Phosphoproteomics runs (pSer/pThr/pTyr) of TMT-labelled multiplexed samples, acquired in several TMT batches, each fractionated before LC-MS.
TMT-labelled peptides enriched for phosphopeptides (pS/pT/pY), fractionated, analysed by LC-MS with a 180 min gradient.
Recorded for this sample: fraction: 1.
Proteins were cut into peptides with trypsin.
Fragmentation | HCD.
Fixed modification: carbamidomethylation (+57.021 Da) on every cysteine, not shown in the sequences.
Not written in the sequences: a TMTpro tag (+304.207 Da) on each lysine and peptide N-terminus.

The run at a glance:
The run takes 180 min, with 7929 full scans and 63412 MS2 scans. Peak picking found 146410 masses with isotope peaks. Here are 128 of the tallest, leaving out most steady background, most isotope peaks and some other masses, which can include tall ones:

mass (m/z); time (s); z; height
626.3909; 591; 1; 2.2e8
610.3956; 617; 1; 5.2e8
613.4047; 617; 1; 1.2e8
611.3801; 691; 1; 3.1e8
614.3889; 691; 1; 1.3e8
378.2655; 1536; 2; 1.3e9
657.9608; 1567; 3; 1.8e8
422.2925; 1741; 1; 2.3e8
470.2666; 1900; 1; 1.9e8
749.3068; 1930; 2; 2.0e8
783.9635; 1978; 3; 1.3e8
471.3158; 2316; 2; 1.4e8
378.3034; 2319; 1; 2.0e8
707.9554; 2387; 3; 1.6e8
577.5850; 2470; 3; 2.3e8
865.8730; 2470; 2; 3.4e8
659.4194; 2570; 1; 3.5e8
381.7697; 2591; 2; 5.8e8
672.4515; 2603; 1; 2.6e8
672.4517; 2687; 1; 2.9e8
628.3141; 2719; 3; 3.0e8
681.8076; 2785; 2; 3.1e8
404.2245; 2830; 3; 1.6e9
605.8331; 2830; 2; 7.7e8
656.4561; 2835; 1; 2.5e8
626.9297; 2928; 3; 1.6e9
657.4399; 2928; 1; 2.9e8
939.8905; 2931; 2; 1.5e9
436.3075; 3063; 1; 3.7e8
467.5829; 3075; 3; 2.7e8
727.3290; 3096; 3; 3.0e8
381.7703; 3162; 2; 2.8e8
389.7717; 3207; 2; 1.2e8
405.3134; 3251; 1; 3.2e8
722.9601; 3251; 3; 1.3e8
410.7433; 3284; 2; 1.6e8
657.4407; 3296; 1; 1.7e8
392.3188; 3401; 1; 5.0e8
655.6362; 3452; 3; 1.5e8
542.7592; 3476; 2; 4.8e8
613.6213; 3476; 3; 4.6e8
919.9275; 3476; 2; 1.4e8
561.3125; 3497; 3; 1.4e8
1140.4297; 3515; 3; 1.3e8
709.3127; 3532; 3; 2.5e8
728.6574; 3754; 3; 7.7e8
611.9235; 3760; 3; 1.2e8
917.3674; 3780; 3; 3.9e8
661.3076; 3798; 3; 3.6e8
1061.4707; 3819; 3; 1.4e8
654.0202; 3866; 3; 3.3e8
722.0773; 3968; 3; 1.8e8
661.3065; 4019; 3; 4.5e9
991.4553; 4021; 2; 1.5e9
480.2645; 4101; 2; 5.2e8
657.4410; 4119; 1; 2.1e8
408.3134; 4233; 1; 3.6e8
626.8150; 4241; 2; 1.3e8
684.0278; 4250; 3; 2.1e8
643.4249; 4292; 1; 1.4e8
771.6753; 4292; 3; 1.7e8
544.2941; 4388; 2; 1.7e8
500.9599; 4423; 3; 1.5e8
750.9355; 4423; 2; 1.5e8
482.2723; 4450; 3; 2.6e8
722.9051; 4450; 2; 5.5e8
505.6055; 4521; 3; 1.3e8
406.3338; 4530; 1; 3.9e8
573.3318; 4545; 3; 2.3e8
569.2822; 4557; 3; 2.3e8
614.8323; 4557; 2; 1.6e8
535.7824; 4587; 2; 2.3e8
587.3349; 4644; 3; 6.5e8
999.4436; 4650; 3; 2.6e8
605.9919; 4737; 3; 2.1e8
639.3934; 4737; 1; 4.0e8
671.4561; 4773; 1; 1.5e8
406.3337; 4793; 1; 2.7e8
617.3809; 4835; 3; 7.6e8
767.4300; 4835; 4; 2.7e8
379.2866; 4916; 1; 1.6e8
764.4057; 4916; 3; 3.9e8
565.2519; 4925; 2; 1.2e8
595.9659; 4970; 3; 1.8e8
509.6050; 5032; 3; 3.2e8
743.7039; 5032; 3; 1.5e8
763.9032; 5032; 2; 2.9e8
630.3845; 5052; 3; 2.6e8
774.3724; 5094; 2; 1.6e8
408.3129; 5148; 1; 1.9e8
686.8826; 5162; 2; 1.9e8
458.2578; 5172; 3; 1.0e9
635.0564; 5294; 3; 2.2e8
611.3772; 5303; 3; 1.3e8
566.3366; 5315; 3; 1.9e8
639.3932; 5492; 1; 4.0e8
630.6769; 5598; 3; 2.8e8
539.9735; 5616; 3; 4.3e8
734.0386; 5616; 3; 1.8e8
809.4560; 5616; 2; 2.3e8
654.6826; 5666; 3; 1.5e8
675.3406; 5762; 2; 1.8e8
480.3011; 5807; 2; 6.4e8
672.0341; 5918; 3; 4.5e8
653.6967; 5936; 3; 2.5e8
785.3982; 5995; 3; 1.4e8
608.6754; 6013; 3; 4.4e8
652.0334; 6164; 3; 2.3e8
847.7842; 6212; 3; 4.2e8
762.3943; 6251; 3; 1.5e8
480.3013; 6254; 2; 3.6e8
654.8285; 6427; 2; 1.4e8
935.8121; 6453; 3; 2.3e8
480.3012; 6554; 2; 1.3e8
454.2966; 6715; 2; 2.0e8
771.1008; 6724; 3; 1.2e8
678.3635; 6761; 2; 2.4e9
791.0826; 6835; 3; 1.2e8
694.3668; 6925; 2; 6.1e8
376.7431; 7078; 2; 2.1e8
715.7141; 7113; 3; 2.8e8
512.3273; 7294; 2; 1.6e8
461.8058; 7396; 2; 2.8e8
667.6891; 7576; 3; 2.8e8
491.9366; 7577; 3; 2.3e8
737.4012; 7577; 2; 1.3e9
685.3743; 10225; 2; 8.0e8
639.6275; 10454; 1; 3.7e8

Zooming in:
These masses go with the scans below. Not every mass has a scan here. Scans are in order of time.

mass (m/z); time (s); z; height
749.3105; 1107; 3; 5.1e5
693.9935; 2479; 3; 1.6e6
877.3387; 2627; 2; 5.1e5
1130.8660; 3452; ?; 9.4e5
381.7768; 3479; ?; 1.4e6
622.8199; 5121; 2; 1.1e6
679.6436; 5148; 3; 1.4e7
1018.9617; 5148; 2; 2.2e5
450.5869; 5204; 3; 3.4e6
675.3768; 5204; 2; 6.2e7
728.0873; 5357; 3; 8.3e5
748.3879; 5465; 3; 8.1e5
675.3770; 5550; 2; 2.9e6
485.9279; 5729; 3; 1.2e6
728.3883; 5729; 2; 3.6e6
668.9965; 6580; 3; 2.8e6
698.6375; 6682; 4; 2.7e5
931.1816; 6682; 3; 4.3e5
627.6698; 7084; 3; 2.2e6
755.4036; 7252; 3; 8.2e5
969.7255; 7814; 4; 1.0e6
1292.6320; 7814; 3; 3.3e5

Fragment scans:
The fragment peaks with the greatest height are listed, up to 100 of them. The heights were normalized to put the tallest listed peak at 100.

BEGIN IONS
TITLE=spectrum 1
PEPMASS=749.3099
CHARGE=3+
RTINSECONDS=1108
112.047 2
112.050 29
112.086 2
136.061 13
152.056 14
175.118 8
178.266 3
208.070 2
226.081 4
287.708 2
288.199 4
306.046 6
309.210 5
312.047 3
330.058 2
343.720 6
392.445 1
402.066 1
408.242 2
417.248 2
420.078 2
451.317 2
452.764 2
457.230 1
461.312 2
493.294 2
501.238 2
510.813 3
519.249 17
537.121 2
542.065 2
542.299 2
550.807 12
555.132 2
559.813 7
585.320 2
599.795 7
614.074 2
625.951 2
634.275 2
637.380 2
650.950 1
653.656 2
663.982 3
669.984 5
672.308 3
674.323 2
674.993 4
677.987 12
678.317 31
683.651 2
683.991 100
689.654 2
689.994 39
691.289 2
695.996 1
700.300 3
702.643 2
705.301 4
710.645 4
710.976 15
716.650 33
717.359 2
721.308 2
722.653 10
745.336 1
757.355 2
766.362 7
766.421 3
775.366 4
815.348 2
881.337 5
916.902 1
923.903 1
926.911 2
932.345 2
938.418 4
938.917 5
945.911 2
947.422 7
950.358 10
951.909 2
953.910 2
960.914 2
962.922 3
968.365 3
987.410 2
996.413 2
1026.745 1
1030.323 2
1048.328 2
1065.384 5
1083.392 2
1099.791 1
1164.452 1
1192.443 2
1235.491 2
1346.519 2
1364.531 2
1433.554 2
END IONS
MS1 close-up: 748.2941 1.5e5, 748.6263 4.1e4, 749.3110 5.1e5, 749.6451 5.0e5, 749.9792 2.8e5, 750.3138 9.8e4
Putative peptide: RRS(ph)EAVDS(ph)CSDSQER
Chance of being right: 0.98
Also possible: none found
Interpreted peaks: {"112.086": "imm. R-NH3", "175.118": "y1", "309.210": "b2^2", "343.720": "b3-H3PO4^2", "408.242": "b4-H3PO4^2", "457.230": "b4^2", "461.312": "b1", "493.294": "b6-H3PO4^2", "501.238": "y4-H2O", "519.249": "y4", "550.807": "b7-H3PO4^2", "599.795": "b7^2", "634.275": "y5", "716.650": "precursor-H3PO4^3", "721.308": "y6", "815.348": "b11-H3PO4^2", "881.337": "y7", "950.358": "y8-H3PO4", "987.410": "b14-H3PO4^2", "1030.323": "y8-H2O", "1048.328": "y8", "1065.384": "y9-H3PO4", "1164.452": "y10-H3PO4", "1235.491": "y11-H3PO4", "1364.531": "y12-H3PO4"}

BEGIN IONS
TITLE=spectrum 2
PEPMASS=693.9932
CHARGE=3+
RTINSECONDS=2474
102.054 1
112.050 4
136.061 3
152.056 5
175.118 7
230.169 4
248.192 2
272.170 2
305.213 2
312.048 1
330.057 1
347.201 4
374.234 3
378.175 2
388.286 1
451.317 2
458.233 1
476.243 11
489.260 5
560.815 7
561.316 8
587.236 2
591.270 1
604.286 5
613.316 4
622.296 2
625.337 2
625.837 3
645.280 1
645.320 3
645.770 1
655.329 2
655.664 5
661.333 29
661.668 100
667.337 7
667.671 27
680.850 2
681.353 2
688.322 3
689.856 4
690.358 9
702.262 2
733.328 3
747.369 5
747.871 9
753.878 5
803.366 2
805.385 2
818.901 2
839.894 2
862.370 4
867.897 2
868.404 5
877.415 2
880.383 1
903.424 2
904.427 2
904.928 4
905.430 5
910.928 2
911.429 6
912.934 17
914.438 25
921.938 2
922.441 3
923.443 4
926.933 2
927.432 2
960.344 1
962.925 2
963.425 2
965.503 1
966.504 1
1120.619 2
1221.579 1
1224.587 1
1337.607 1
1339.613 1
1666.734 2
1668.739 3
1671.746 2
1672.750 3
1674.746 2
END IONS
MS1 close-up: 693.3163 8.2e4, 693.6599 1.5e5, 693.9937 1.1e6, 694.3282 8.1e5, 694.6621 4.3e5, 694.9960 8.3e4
Putative peptide: S(ph)DDEEPKDETAR
Chance of being right: 0.99
Also possible: none found
Interpreted peaks: {"102.054": "imm. E", "175.118": "y1", "305.213": "tag ion", "347.201": "y3", "458.233": "y4-H2O", "476.243": "y4", "489.260": "b2-H3PO4", "560.815": "y7^2", "561.316": "y7^2 isotope", "587.236": "b2", "591.270": "y5", "604.286": "b3-H3PO4", "625.337": "y8^2", "661.333": "precursor-H3PO4^3", "680.850": "y9-H2O^2", "681.353": "y9-H2O^2 isotope", "688.322": "precursor-NH3^3", "689.856": "y9^2", "702.262": "b3", "733.328": "b4-H3PO4", "747.369": "y10^2", "753.878": "b8-H3PO4^2", "862.370": "b5-H3PO4", "960.344": "b5", "1120.619": "y7"}

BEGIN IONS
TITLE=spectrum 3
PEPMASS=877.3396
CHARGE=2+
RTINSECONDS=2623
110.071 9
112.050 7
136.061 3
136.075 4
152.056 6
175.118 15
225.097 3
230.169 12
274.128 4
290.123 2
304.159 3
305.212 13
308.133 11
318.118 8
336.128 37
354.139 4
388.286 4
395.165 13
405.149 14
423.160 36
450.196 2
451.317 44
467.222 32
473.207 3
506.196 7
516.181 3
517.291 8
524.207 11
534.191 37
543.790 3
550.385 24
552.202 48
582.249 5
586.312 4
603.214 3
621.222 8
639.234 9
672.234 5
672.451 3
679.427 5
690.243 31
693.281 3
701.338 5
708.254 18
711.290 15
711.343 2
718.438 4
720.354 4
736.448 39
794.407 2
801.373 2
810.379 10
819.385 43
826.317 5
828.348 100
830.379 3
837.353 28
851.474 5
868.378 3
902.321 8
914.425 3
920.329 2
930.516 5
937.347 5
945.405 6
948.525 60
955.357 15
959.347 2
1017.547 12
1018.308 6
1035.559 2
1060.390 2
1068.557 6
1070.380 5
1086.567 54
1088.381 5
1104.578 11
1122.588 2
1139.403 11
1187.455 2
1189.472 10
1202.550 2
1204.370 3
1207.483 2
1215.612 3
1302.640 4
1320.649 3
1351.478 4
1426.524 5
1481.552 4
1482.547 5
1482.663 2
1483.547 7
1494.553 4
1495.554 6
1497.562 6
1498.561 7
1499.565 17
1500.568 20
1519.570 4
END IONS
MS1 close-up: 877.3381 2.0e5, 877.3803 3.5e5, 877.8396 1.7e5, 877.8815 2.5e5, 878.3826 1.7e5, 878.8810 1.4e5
Putative peptide: PDS(ph)DEDEDYER
Chance of being right: 0.99
Also possible: none found
Interpreted peaks: {"136.075": "imm. Y", "175.118": "y1", "304.159": "y2", "305.212": "tag ion", "405.149": "y6-NH3^2", "450.196": "y3-NH3", "467.222": "y3", "517.291": "b2", "582.249": "y4", "586.312": "b3-H3PO4", "693.281": "y5-H2O", "701.338": "b4-H3PO4", "711.290": "y5", "826.317": "y6", "828.348": "precursor-H3PO4^2", "830.379": "b5-H3PO4", "937.347": "y7-H2O", "945.405": "b6-H3PO4", "955.357": "y7", "1070.380": "y8", "1139.403": "y9-H3PO4", "1189.472": "b8-H3PO4"}

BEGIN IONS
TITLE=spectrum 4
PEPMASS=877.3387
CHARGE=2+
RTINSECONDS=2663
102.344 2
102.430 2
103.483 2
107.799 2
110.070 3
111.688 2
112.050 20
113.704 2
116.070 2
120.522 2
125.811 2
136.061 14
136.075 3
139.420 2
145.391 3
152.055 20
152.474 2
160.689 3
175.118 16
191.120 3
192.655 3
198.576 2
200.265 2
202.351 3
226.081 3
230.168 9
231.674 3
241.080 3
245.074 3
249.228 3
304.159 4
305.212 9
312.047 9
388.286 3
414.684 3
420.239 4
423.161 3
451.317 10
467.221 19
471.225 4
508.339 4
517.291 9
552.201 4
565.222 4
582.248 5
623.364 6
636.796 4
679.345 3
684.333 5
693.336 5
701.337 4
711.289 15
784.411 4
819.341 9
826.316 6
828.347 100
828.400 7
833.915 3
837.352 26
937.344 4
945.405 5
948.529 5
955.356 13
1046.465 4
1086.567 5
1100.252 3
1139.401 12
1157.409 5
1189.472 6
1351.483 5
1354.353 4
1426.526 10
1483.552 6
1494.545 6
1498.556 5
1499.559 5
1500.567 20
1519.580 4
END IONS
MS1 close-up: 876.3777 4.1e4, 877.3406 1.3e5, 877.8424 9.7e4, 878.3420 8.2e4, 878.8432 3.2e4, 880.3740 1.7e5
The same precursor as scan 3. Shared peaks include scan 3's b2, y1, y2, y3, y4, y5, y6 and y7.
Putative peptide: PDS(ph)DEDEDYER
Chance of being right: 0.99
Also possible: none found
Interpreted peaks: {"136.075": "imm. Y", "175.118": "y1", "245.074": "int DE", "304.159": "y2", "305.212": "tag ion", "467.221": "y3", "517.291": "b2", "565.222": "y4-NH3", "582.248": "y4", "701.337": "b4-H3PO4", "711.289": "y5", "826.316": "y6", "828.347": "precursor-H3PO4^2", "937.344": "y7-H2O", "945.405": "b6-H3PO4", "955.356": "y7", "1139.401": "y9-H3PO4", "1189.472": "b8-H3PO4"}

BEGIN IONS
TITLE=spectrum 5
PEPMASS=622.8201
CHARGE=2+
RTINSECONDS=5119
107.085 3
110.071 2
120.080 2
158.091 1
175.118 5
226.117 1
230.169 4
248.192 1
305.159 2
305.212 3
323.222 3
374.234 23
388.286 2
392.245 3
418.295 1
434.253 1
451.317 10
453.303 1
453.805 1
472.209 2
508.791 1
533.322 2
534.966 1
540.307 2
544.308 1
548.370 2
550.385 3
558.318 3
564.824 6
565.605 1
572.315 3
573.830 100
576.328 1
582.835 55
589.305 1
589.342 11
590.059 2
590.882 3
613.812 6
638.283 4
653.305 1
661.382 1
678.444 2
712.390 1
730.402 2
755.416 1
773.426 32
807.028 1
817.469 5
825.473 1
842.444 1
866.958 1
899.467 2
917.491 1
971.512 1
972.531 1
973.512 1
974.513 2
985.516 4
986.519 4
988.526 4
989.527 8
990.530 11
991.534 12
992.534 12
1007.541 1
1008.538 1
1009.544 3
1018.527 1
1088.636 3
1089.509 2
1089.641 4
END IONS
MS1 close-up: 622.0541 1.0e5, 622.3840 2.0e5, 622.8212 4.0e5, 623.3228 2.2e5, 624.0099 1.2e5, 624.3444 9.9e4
Putative peptide: S(ph)PSPGLFR
Chance of being right: 0.99
Also possible: none found
Interpreted peaks: {"120.080": "imm. F", "158.091": "y1-NH3", "175.118": "y1", "305.159": "y2-NH3", "305.212": "tag ion", "472.209": "b1", "558.318": "b3-H3PO4", "572.315": "y5-NH3", "573.830": "precursor-H3PO4^2", "589.342": "y5", "613.812": "precursor-H2O^2", "638.283": "b3-H2O", "712.390": "b5-H3PO4", "755.416": "y7-H2O", "773.426": "y7", "825.473": "b6-H3PO4", "972.531": "b7-H3PO4"}

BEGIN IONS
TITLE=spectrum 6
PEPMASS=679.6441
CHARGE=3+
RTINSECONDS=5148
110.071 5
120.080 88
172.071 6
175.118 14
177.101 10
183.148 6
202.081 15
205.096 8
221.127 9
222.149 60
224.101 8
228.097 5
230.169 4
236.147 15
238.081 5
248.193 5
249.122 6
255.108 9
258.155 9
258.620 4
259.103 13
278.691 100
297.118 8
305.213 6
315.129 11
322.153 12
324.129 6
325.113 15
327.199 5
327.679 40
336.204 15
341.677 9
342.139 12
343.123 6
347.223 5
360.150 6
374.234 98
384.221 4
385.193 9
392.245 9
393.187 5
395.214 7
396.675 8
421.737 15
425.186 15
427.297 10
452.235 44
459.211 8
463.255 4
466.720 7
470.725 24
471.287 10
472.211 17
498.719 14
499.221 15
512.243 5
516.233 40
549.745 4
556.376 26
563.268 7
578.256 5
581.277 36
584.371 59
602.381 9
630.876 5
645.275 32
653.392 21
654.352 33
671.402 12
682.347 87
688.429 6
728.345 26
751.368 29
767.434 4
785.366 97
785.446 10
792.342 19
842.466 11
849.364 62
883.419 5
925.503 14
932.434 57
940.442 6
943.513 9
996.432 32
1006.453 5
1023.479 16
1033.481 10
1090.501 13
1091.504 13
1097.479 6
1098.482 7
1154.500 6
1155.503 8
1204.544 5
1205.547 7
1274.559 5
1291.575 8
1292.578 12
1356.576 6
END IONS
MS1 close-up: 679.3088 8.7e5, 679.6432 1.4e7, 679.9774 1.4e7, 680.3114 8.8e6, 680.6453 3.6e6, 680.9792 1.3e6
Putative peptide: S(ph)PISNGTFGFEGHM(ox)R
Chance of being right: 0.99
Also possible: none found
Interpreted peaks: {"110.071": "imm. H", "120.080": "imm. F", "175.118": "y1", "258.155": "y2-CH4SO", "258.620": "y4^2", "259.103": "int SNG", "305.213": "tag ion", "322.153": "y2", "324.129": "int EGH", "360.150": "int SNGT", "393.187": "y7-CH4SO^2", "395.214": "y3-CH4SO", "396.675": "y6^2", "425.186": "y7^2", "452.235": "y4-CH4SO", "459.211": "y3", "466.720": "y8-CH4SO^2", "471.287": "b2-H3PO4", "472.211": "b1", "498.719": "y8^2", "499.221": "y8^2 isotope", "516.233": "y4", "581.277": "y5-CH4SO", "584.371": "b3-H3PO4", "645.275": "y5", "654.352": "a3", "671.402": "b4-H3PO4", "682.347": "b3", "728.345": "y6-CH4SO", "751.368": "b4-H2O", "785.366": "y7-CH4SO", "785.446": "b5-H3PO4", "792.342": "y6", "842.466": "b6-H3PO4", "849.364": "y7", "883.419": "b5", "932.434": "y8-CH4SO", "940.442": "b6", "943.513": "b7-H3PO4", "996.432": "y8", "1023.479": "b7-H2O", "1033.481": "y9-CH4SO", "1090.501": "y10-CH4SO", "1091.504": "y10-CH4SO isotope", "1097.479": "y9", "1098.482": "y9 isotope", "1154.500": "y10", "1155.503": "y10 isotope", "1204.544": "y11-CH4SO", "1205.547": "y11-CH4SO isotope", "1291.575": "y12-CH4SO", "1292.578": "y12-CH4SO isotope"}

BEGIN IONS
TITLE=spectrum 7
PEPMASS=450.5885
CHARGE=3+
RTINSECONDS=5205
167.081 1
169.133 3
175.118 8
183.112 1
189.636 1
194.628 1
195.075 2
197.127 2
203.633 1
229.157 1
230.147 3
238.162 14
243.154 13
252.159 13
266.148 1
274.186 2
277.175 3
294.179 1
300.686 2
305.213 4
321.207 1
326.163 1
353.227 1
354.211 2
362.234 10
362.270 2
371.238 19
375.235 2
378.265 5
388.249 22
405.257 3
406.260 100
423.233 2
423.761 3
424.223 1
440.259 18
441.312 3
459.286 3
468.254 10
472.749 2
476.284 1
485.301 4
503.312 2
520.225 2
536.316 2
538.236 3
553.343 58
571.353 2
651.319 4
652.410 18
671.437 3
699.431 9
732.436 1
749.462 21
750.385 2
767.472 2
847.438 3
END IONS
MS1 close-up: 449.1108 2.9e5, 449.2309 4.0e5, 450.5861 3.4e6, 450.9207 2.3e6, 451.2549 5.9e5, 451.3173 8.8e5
Putative peptide: TPPVLS(ph)PVR
Chance of being right: 0.99
Also possible: none found
Interpreted peaks: {"169.133": "int PV-CO", "175.118": "y1", "197.127": "int PV", "274.186": "y2", "277.175": "y5-H3PO4^2", "294.179": "int PPV", "305.213": "tag ion", "326.163": "y5^2", "353.227": "y3-H2O", "354.211": "y3-NH3", "371.238": "y3", "375.235": "y7-H3PO4^2", "378.265": "a1", "406.260": "b1", "423.761": "y8-H3PO4^2", "424.223": "y7^2", "440.259": "y4-H3PO4", "472.749": "y8^2", "485.301": "b2-H2O", "503.312": "b2", "520.225": "y4-H2O", "538.236": "y4", "553.343": "y5-H3PO4", "651.319": "y5", "652.410": "y6-H3PO4", "671.437": "a4", "699.431": "b4", "749.462": "y7-H3PO4", "750.385": "y6", "847.438": "y7"}

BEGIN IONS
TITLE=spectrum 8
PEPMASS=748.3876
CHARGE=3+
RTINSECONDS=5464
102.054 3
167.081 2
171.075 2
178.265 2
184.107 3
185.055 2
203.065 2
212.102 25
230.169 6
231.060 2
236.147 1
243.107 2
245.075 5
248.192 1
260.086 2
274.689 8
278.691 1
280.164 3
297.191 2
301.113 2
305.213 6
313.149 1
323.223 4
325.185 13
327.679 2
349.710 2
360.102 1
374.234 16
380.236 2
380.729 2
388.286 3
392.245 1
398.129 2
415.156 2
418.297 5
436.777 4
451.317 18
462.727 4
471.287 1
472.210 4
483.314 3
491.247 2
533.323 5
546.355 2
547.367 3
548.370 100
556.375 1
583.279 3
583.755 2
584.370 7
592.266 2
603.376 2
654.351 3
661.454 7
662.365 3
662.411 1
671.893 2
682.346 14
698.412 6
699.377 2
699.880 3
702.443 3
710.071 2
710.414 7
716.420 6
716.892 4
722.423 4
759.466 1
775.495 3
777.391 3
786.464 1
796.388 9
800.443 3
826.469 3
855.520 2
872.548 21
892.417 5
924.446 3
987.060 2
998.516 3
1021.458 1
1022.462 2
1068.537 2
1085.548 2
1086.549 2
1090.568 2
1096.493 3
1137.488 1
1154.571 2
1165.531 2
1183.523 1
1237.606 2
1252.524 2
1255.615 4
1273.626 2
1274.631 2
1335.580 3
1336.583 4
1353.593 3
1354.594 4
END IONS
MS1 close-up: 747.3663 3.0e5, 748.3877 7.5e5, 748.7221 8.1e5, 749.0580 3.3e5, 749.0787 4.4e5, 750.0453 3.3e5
Putative peptide: S(ph)PLNQGDSSTPNLPK
Chance of being right: 0.99
Also possible: none found
Interpreted peaks: {"184.107": "int PN-CO", "185.055": "int DS-H2O", "203.065": "int DS", "212.102": "int PN", "243.107": "int NQ", "260.086": "int GDS", "274.689": "y2^2", "301.113": "int QGD", "305.213": "tag ion", "313.149": "int TPN", "325.185": "int PLN", "415.156": "int NQGD", "436.777": "y5^2", "451.317": "y1", "471.287": "b2-H3PO4", "472.210": "b1", "548.370": "y2", "584.370": "b3-H3PO4", "654.351": "a3", "661.454": "y3", "682.346": "b3", "698.412": "b4-H3PO4", "775.495": "y4", "796.388": "b4", "826.469": "b5-H3PO4", "855.520": "y5-NH3", "872.548": "y5", "924.446": "b5", "998.516": "b7-H3PO4", "1085.548": "b8-H3PO4", "1086.549": "b8-H3PO4 isotope", "1096.493": "b7", "1183.523": "b8", "1273.626": "b10-H3PO4", "1274.631": "b10-H3PO4 isotope", "1353.593": "b10-H2O", "1354.594": "b10-H2O isotope"}

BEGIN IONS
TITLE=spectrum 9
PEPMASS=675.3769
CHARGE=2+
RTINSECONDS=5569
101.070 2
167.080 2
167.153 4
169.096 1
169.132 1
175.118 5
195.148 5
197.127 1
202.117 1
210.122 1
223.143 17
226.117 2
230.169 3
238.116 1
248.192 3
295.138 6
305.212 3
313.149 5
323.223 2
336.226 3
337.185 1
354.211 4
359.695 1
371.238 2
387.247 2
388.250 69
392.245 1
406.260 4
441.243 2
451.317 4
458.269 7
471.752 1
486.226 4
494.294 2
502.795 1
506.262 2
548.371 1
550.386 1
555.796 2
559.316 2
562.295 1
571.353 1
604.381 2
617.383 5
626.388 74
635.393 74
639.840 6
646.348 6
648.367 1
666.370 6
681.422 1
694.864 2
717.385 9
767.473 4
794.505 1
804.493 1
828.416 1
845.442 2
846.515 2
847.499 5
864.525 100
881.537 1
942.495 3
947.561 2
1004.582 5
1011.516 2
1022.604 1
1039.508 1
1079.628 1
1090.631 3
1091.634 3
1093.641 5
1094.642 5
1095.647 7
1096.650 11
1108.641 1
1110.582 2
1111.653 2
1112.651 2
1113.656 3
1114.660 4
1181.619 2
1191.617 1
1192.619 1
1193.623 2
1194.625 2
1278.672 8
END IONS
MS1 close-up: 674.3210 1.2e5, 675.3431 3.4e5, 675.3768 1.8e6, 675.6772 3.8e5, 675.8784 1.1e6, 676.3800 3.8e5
Putative peptide: T(ph)PPVLSPVR
Chance of being right: 0.99
Also possible: none found
Interpreted peaks: {"175.118": "y1", "305.212": "tag ion", "354.211": "y3-NH3", "371.238": "y3", "441.243": "y4-NH3", "458.269": "y4", "486.226": "b1", "494.294": "int PPVLS", "571.353": "y5", "626.388": "precursor-H3PO4^2", "666.370": "precursor-H2O^2", "681.422": "b4-H3PO4", "767.473": "y7", "794.505": "b5-H3PO4", "846.515": "y8-H2O", "847.499": "y8-NH3", "864.525": "y8", "881.537": "b6-H3PO4"}

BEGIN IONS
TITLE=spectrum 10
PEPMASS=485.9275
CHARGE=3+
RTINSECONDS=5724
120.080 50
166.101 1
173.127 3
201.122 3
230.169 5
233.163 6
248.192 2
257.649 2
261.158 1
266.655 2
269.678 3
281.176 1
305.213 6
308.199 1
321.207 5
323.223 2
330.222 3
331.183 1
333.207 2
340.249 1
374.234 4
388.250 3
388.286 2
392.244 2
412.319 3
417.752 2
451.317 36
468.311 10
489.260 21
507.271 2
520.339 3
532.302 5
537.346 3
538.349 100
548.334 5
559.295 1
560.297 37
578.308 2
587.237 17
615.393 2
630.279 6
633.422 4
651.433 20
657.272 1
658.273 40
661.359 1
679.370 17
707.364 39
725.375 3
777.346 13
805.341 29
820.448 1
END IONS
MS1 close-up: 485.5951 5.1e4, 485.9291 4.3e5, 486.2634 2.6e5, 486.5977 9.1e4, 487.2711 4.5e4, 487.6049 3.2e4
Putative peptide: S(ph)DAFLSK
Chance of being right: 0.85
Also possible: none found
Interpreted peaks: {"120.080": "imm. F", "173.127": "int LS-CO", "201.122": "int LS", "233.163": "int FL-CO", "261.158": "int FL", "269.678": "y2^2", "305.213": "tag ion", "451.317": "y1", "489.260": "b2-H3PO4", "520.339": "y2-H2O", "538.349": "y2", "560.297": "b3-H3PO4", "587.237": "b2", "630.279": "a3", "633.422": "y3-H2O", "651.433": "y3", "658.273": "b3", "707.364": "b4-H3PO4", "777.346": "a4", "805.341": "b4", "820.448": "b5-H3PO4"}

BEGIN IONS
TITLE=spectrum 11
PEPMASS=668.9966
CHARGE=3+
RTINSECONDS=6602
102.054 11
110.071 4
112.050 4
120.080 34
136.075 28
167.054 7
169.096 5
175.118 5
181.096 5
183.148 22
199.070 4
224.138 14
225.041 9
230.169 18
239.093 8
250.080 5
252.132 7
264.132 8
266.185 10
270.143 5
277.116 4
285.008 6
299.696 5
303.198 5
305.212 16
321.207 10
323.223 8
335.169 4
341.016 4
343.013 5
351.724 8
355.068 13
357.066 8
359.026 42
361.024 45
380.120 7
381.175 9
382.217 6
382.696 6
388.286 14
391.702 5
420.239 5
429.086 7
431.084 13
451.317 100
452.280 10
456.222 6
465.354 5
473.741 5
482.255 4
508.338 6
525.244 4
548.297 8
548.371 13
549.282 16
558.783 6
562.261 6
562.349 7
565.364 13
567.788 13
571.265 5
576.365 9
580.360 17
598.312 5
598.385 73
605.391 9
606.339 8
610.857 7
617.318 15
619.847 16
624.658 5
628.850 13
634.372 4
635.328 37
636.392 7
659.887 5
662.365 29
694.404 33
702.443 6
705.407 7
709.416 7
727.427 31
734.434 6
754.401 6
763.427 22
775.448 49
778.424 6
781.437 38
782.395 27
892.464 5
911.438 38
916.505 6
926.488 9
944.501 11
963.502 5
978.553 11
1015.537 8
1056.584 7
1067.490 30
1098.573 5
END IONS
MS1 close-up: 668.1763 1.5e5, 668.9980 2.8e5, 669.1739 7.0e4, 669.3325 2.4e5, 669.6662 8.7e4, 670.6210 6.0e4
Putative peptide: ENSFESS(ph)LEFK
Chance of being right: 0.65
Also possible: ENSFES(ph)SLEFK (prob. 0.35)
These differ only in where the modification sits.
Interpreted peaks, assuming the first: {"102.054": "imm. E", "120.080": "imm. F", "299.696": "y2^2", "305.212": "tag ion", "451.317": "y1", "548.297": "b2", "598.385": "y2", "617.318": "b3-H2O", "635.328": "b3", "709.416": "y3-H2O", "727.427": "y3", "754.401": "a4", "782.395": "b4", "911.438": "b5", "1067.490": "b7-H3PO4"}

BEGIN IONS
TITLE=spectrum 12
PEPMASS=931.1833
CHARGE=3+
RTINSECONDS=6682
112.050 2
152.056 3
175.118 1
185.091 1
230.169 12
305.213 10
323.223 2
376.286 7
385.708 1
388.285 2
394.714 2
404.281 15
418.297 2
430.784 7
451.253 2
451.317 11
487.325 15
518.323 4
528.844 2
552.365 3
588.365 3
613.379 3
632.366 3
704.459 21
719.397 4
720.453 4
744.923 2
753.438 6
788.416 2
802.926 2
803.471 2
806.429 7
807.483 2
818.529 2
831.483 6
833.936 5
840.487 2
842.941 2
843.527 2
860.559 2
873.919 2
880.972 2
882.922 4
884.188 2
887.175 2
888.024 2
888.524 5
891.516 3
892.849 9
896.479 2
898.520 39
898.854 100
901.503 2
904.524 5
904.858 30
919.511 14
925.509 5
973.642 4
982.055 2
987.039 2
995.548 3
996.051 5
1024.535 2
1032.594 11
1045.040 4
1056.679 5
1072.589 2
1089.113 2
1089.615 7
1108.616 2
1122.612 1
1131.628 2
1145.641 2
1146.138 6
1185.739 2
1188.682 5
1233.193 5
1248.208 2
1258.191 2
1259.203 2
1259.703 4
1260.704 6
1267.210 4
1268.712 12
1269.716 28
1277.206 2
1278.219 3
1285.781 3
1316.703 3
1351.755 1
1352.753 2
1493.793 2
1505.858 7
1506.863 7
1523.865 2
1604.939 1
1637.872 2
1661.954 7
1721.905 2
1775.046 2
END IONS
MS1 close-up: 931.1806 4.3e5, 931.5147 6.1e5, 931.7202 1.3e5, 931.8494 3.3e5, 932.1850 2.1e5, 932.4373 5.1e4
Putative peptide: VNNSSLIGVGYTQT(ph)LRPGVK
Chance of being right: 0.98
Also possible: none found
Interpreted peaks: {"305.213": "tag ion", "376.286": "a1", "404.281": "b1", "430.784": "y5^2", "451.317": "y1", "487.325": "y6^2", "518.323": "b2", "528.844": "y7-H3PO4^2", "632.366": "b3", "704.459": "y4", "719.397": "b4", "753.438": "y11-H3PO4^2", "788.416": "b5-H2O", "806.429": "b5", "831.483": "y13-H3PO4^2", "843.527": "y5-NH3", "860.559": "y5", "888.024": "y14-H3PO4^2", "891.516": "a6", "898.520": "precursor-H3PO4^3", "898.854": "precursor-H3PO4^3 isotope", "901.503": "b6-H2O", "919.511": "b6", "925.509": "precursor-NH3^3", "973.642": "y6", "995.548": "b16-H3PO4^2", "996.051": "b16-H3PO4^2 isotope", "1032.594": "b7", "1056.679": "y7-H3PO4", "1072.589": "b8-NH3", "1089.615": "b8", "1145.641": "y19-H3PO4^2", "1146.138": "y19-H3PO4^2 isotope", "1188.682": "b9", "1285.781": "y9-H3PO4", "1505.858": "y11-H3PO4", "1506.863": "y11-H3PO4 isotope", "1604.939": "y12-H3PO4", "1637.872": "b13", "1661.954": "y13-H3PO4", "1775.046": "y14-H3PO4"}

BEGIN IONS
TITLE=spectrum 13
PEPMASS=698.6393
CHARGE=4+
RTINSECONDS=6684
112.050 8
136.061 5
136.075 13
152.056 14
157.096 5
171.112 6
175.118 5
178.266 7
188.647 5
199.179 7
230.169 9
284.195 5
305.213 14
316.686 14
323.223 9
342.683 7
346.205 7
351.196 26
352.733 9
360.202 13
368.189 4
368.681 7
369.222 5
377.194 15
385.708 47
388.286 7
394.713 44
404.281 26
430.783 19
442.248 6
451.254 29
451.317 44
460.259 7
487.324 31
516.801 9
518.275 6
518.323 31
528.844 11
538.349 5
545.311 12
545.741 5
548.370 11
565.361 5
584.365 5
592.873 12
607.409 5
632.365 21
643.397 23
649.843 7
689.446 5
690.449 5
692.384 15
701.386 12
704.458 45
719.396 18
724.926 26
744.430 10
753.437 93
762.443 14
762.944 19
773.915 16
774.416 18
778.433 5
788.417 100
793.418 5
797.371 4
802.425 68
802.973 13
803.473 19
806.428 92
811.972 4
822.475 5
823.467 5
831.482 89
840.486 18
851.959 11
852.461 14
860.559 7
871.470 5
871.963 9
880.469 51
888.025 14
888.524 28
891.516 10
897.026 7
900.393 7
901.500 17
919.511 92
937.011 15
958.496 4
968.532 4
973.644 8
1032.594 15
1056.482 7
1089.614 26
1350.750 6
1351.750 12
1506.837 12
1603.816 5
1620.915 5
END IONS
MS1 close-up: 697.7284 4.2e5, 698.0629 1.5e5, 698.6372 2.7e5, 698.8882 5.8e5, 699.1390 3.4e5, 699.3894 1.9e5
Same neutral mass as scan 12, in a different charge state and at about the same time. The peaks in common include that scan's b7, b8, y1, y4, y5, y5^2, y6 and y6^2.
Putative peptide: VNNSSLIGVGYTQT(ph)LRPGVK
Chance of being right: 0.98
Also possible: none found
Interpreted peaks: {"136.075": "imm. Y", "157.096": "int GV", "171.112": "int IG", "284.195": "int LIG", "305.213": "tag ion", "352.733": "y4^2", "404.281": "b1", "430.783": "y5^2", "451.317": "y1", "487.324": "y6^2", "518.323": "b2", "528.844": "y7-H3PO4^2", "592.873": "y8-H3PO4^2", "607.409": "y3", "632.365": "b3", "643.397": "y9-H3PO4^2", "692.384": "y9^2", "701.386": "b4-H2O", "704.458": "y4", "719.396": "b4", "724.926": "y10-H3PO4^2", "753.437": "y11-H3PO4^2", "773.915": "y10^2", "774.416": "y10^2 isotope", "778.433": "a5", "788.417": "b5-H2O", "793.418": "y11-H2O^2", "802.425": "y11^2", "802.973": "y12-H3PO4^2", "803.473": "y12-H3PO4^2 isotope", "806.428": "b5", "831.482": "y13-H3PO4^2", "851.959": "y12^2", "852.461": "y12^2 isotope", "860.559": "y5", "871.470": "y13-H2O^2", "871.963": "y13-NH3^2", "880.469": "y13^2", "888.025": "y14-H3PO4^2", "888.524": "y14-H3PO4^2 isotope", "891.516": "a6", "901.500": "b6-H2O", "919.511": "b6", "937.011": "y14^2", "973.644": "y6", "1032.594": "b7", "1089.614": "b8"}

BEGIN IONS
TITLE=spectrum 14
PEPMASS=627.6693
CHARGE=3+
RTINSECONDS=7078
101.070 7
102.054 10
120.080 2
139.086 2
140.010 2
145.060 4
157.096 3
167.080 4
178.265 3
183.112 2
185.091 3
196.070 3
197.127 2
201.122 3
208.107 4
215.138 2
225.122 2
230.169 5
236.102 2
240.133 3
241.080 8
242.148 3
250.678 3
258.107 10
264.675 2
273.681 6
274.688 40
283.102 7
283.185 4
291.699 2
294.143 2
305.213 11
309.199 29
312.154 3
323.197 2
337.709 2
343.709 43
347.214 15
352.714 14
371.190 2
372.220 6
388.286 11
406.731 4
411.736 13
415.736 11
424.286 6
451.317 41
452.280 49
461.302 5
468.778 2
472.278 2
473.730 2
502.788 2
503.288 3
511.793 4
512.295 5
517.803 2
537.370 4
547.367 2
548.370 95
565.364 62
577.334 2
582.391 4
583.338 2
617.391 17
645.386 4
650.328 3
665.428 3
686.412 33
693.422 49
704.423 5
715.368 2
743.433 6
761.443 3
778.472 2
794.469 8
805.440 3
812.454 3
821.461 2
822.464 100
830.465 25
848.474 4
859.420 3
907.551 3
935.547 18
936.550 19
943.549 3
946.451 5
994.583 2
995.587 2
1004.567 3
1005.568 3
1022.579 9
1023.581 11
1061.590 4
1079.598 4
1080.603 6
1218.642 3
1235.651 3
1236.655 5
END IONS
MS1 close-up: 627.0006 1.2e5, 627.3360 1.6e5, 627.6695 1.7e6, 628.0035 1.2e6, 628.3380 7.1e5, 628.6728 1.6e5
Putative peptide: FIQELSGSS(ph)PK
Chance of being right: 0.99
Also possible: none found
Interpreted peaks: {"101.070": "imm. Q", "102.054": "imm. E", "120.080": "imm. F", "145.060": "int SG", "183.112": "int LS-H2O", "201.122": "int LS", "242.148": "int IQ", "258.107": "int QE", "274.688": "y2^2", "305.213": "tag ion", "309.199": "y3-H3PO4^2", "352.714": "y4-H3PO4^2", "371.190": "int IQE", "424.286": "a1", "451.317": "y1", "452.280": "b1", "473.730": "y6^2", "537.370": "a2", "548.370": "y2", "565.364": "b2", "617.391": "y3-H3PO4", "665.428": "a3", "693.422": "b3", "704.423": "y4-H3PO4", "715.368": "y3", "761.443": "y5-H3PO4", "794.469": "a4", "805.440": "b4-NH3", "822.464": "b4", "848.474": "y6-H3PO4", "859.420": "y5", "907.551": "a5", "935.547": "b5", "936.550": "b5 isotope", "946.451": "y6", "994.583": "a6", "1004.567": "b6-H2O", "1005.568": "b6-H2O isotope", "1022.579": "b6", "1023.581": "b6 isotope", "1061.590": "b7-H2O", "1079.598": "b7", "1235.651": "b9-H3PO4"}

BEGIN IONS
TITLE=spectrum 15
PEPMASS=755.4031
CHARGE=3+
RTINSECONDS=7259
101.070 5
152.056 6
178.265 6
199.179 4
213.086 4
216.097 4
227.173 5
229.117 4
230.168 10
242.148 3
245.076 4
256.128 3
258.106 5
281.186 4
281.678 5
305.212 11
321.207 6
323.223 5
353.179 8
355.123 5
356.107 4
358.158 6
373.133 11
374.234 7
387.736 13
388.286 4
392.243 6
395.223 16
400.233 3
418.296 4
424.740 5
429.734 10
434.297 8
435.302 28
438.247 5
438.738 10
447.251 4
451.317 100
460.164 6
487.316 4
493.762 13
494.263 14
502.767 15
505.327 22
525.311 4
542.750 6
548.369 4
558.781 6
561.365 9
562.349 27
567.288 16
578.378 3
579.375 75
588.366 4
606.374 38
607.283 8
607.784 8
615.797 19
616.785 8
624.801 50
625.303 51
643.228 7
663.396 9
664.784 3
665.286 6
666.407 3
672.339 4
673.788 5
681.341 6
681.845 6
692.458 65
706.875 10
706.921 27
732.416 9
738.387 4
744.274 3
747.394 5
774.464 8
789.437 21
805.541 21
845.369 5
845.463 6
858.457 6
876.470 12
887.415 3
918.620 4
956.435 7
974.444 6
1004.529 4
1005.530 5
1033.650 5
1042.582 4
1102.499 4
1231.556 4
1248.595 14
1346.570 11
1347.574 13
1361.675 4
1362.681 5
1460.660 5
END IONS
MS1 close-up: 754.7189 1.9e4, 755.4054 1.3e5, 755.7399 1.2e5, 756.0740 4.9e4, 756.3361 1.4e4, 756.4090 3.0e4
Putative peptide: SLTGS(ph)GSQEDLLLQK
Chance of being right: 0.99
Also possible: none found
Interpreted peaks: {"101.070": "imm. Q", "199.179": "int LL-CO", "216.097": "int SQ", "227.173": "int LL", "229.117": "int DL", "242.148": "int LQ", "245.076": "int ED", "258.106": "int QE", "281.678": "y2-NH3^2", "305.212": "tag ion", "355.123": "int QED-H2O", "358.158": "int EDL", "373.133": "int QED", "392.243": "b1", "451.317": "y1", "460.164": "int SQED", "487.316": "b2-H2O", "505.327": "b2", "561.365": "y2-H2O", "562.349": "y2-NH3", "578.378": "a3", "579.375": "y2", "588.366": "b3-H2O", "606.374": "b3", "663.396": "b4", "692.458": "y3", "732.416": "b5-H3PO4", "789.437": "b6-H3PO4", "805.541": "y4", "876.470": "b7-H3PO4", "887.415": "b6", "918.620": "y5", "956.435": "b7-H2O", "974.444": "b7", "1004.529": "b8-H3PO4", "1005.530": "b8-H3PO4 isotope", "1033.650": "y6", "1102.499": "b8", "1248.595": "b10-H3PO4", "1346.570": "b10", "1347.574": "b10 isotope", "1361.675": "b11-H3PO4", "1362.681": "b11-H3PO4 isotope"}

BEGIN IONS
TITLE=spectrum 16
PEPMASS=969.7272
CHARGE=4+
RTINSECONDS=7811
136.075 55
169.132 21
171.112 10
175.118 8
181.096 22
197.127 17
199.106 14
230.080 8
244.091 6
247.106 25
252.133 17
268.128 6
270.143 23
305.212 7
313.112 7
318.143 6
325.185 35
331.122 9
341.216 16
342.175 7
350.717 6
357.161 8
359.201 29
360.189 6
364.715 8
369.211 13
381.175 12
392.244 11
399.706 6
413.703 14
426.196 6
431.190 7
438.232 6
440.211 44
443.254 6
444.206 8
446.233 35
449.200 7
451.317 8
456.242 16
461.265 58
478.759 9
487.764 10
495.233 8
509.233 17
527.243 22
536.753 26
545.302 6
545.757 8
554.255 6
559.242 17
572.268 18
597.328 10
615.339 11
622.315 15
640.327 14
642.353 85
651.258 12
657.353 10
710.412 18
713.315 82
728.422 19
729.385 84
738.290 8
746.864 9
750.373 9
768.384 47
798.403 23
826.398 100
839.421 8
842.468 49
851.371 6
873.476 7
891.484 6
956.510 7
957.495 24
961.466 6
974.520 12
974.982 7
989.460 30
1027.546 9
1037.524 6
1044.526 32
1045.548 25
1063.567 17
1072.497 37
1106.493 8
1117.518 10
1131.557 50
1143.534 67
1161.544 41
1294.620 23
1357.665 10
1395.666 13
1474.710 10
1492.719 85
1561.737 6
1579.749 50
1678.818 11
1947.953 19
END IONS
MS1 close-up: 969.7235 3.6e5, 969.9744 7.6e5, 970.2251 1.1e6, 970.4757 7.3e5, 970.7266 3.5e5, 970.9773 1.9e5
Putative peptide: SS(ph)PGLYTAPVQDSLQPTAVSPTYSSDISPVSPSR
Chance of being right: 0.98
Also possible: none found
Interpreted peaks: {"136.075": "imm. Y", "169.132": "int PV-CO", "171.112": "int GL", "175.118": "y1", "181.096": "int PT-H2O", "197.127": "int PV", "199.106": "int PT", "244.091": "int QD", "252.133": "int TAP-H2O", "270.143": "int TAP", "305.212": "tag ion", "313.112": "int QDS-H2O", "325.185": "int PVQ", "331.122": "int QDS", "342.175": "y3-NH3", "359.201": "y3", "369.211": "int TAPV", "392.244": "b1", "440.211": "int PVQD", "444.206": "int QDSL", "446.233": "y4", "449.200": "int SPTY", "456.242": "int PTAVS", "461.265": "b2-H3PO4", "527.243": "int PVQDS", "545.302": "y5", "559.242": "b2", "615.339": "b4-H3PO4", "640.327": "int PVQDSL", "642.353": "y6", "651.258": "int PTYSSD", "713.315": "b4", "728.422": "b5-H3PO4", "729.385": "y7", "746.864": "y14^2", "798.403": "a5", "826.398": "b5", "842.468": "y8", "891.484": "b6-H3PO4", "957.495": "y9", "961.466": "a6", "989.460": "b6", "1044.526": "y10", "1063.567": "b8-H3PO4", "1072.497": "b7-H2O", "1131.557": "y11", "1143.534": "b8-H2O", "1161.544": "b8", "1294.620": "y12", "1357.665": "b10", "1395.666": "y13", "1474.710": "y14-H2O", "1492.719": "y14", "1561.737": "y15-H2O", "1579.749": "y15", "1678.818": "y16", "1947.953": "y19"}

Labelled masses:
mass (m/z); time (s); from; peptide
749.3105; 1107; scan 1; RRS(ph)EAVDS(ph)CSDSQER
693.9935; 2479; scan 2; S(ph)DDEEPKDETAR
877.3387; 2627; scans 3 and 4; PDS(ph)DEDEDYER
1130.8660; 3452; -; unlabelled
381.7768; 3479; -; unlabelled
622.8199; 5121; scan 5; S(ph)PSPGLFR
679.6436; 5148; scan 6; S(ph)PISNGTFGFEGHM(ox)R
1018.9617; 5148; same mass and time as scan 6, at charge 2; S(ph)PISNGTFGFEGHM(ox)R
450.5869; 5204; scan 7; TPPVLS(ph)PVR
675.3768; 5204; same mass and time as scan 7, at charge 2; TPPVLS(ph)PVR
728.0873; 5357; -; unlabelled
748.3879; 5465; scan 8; S(ph)PLNQGDSSTPNLPK
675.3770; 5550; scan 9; T(ph)PPVLSPVR
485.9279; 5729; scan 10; S(ph)DAFLSK
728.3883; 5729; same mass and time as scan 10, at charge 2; S(ph)DAFLSK
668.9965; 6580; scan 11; ENSFESS(ph)LEFK (site uncertain)
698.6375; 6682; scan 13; VNNSSLIGVGYTQT(ph)LRPGVK
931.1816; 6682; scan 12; VNNSSLIGVGYTQT(ph)LRPGVK
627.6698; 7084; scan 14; FIQELSGSS(ph)PK
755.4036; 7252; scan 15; SLTGS(ph)GSQEDLLLQK
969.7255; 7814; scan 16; SS(ph)PGLYTAPVQDSLQPTAVSPTYSSDISPVSPSR
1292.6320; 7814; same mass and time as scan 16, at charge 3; SS(ph)PGLYTAPVQDSLQPTAVSPTYSSDISPVSPSR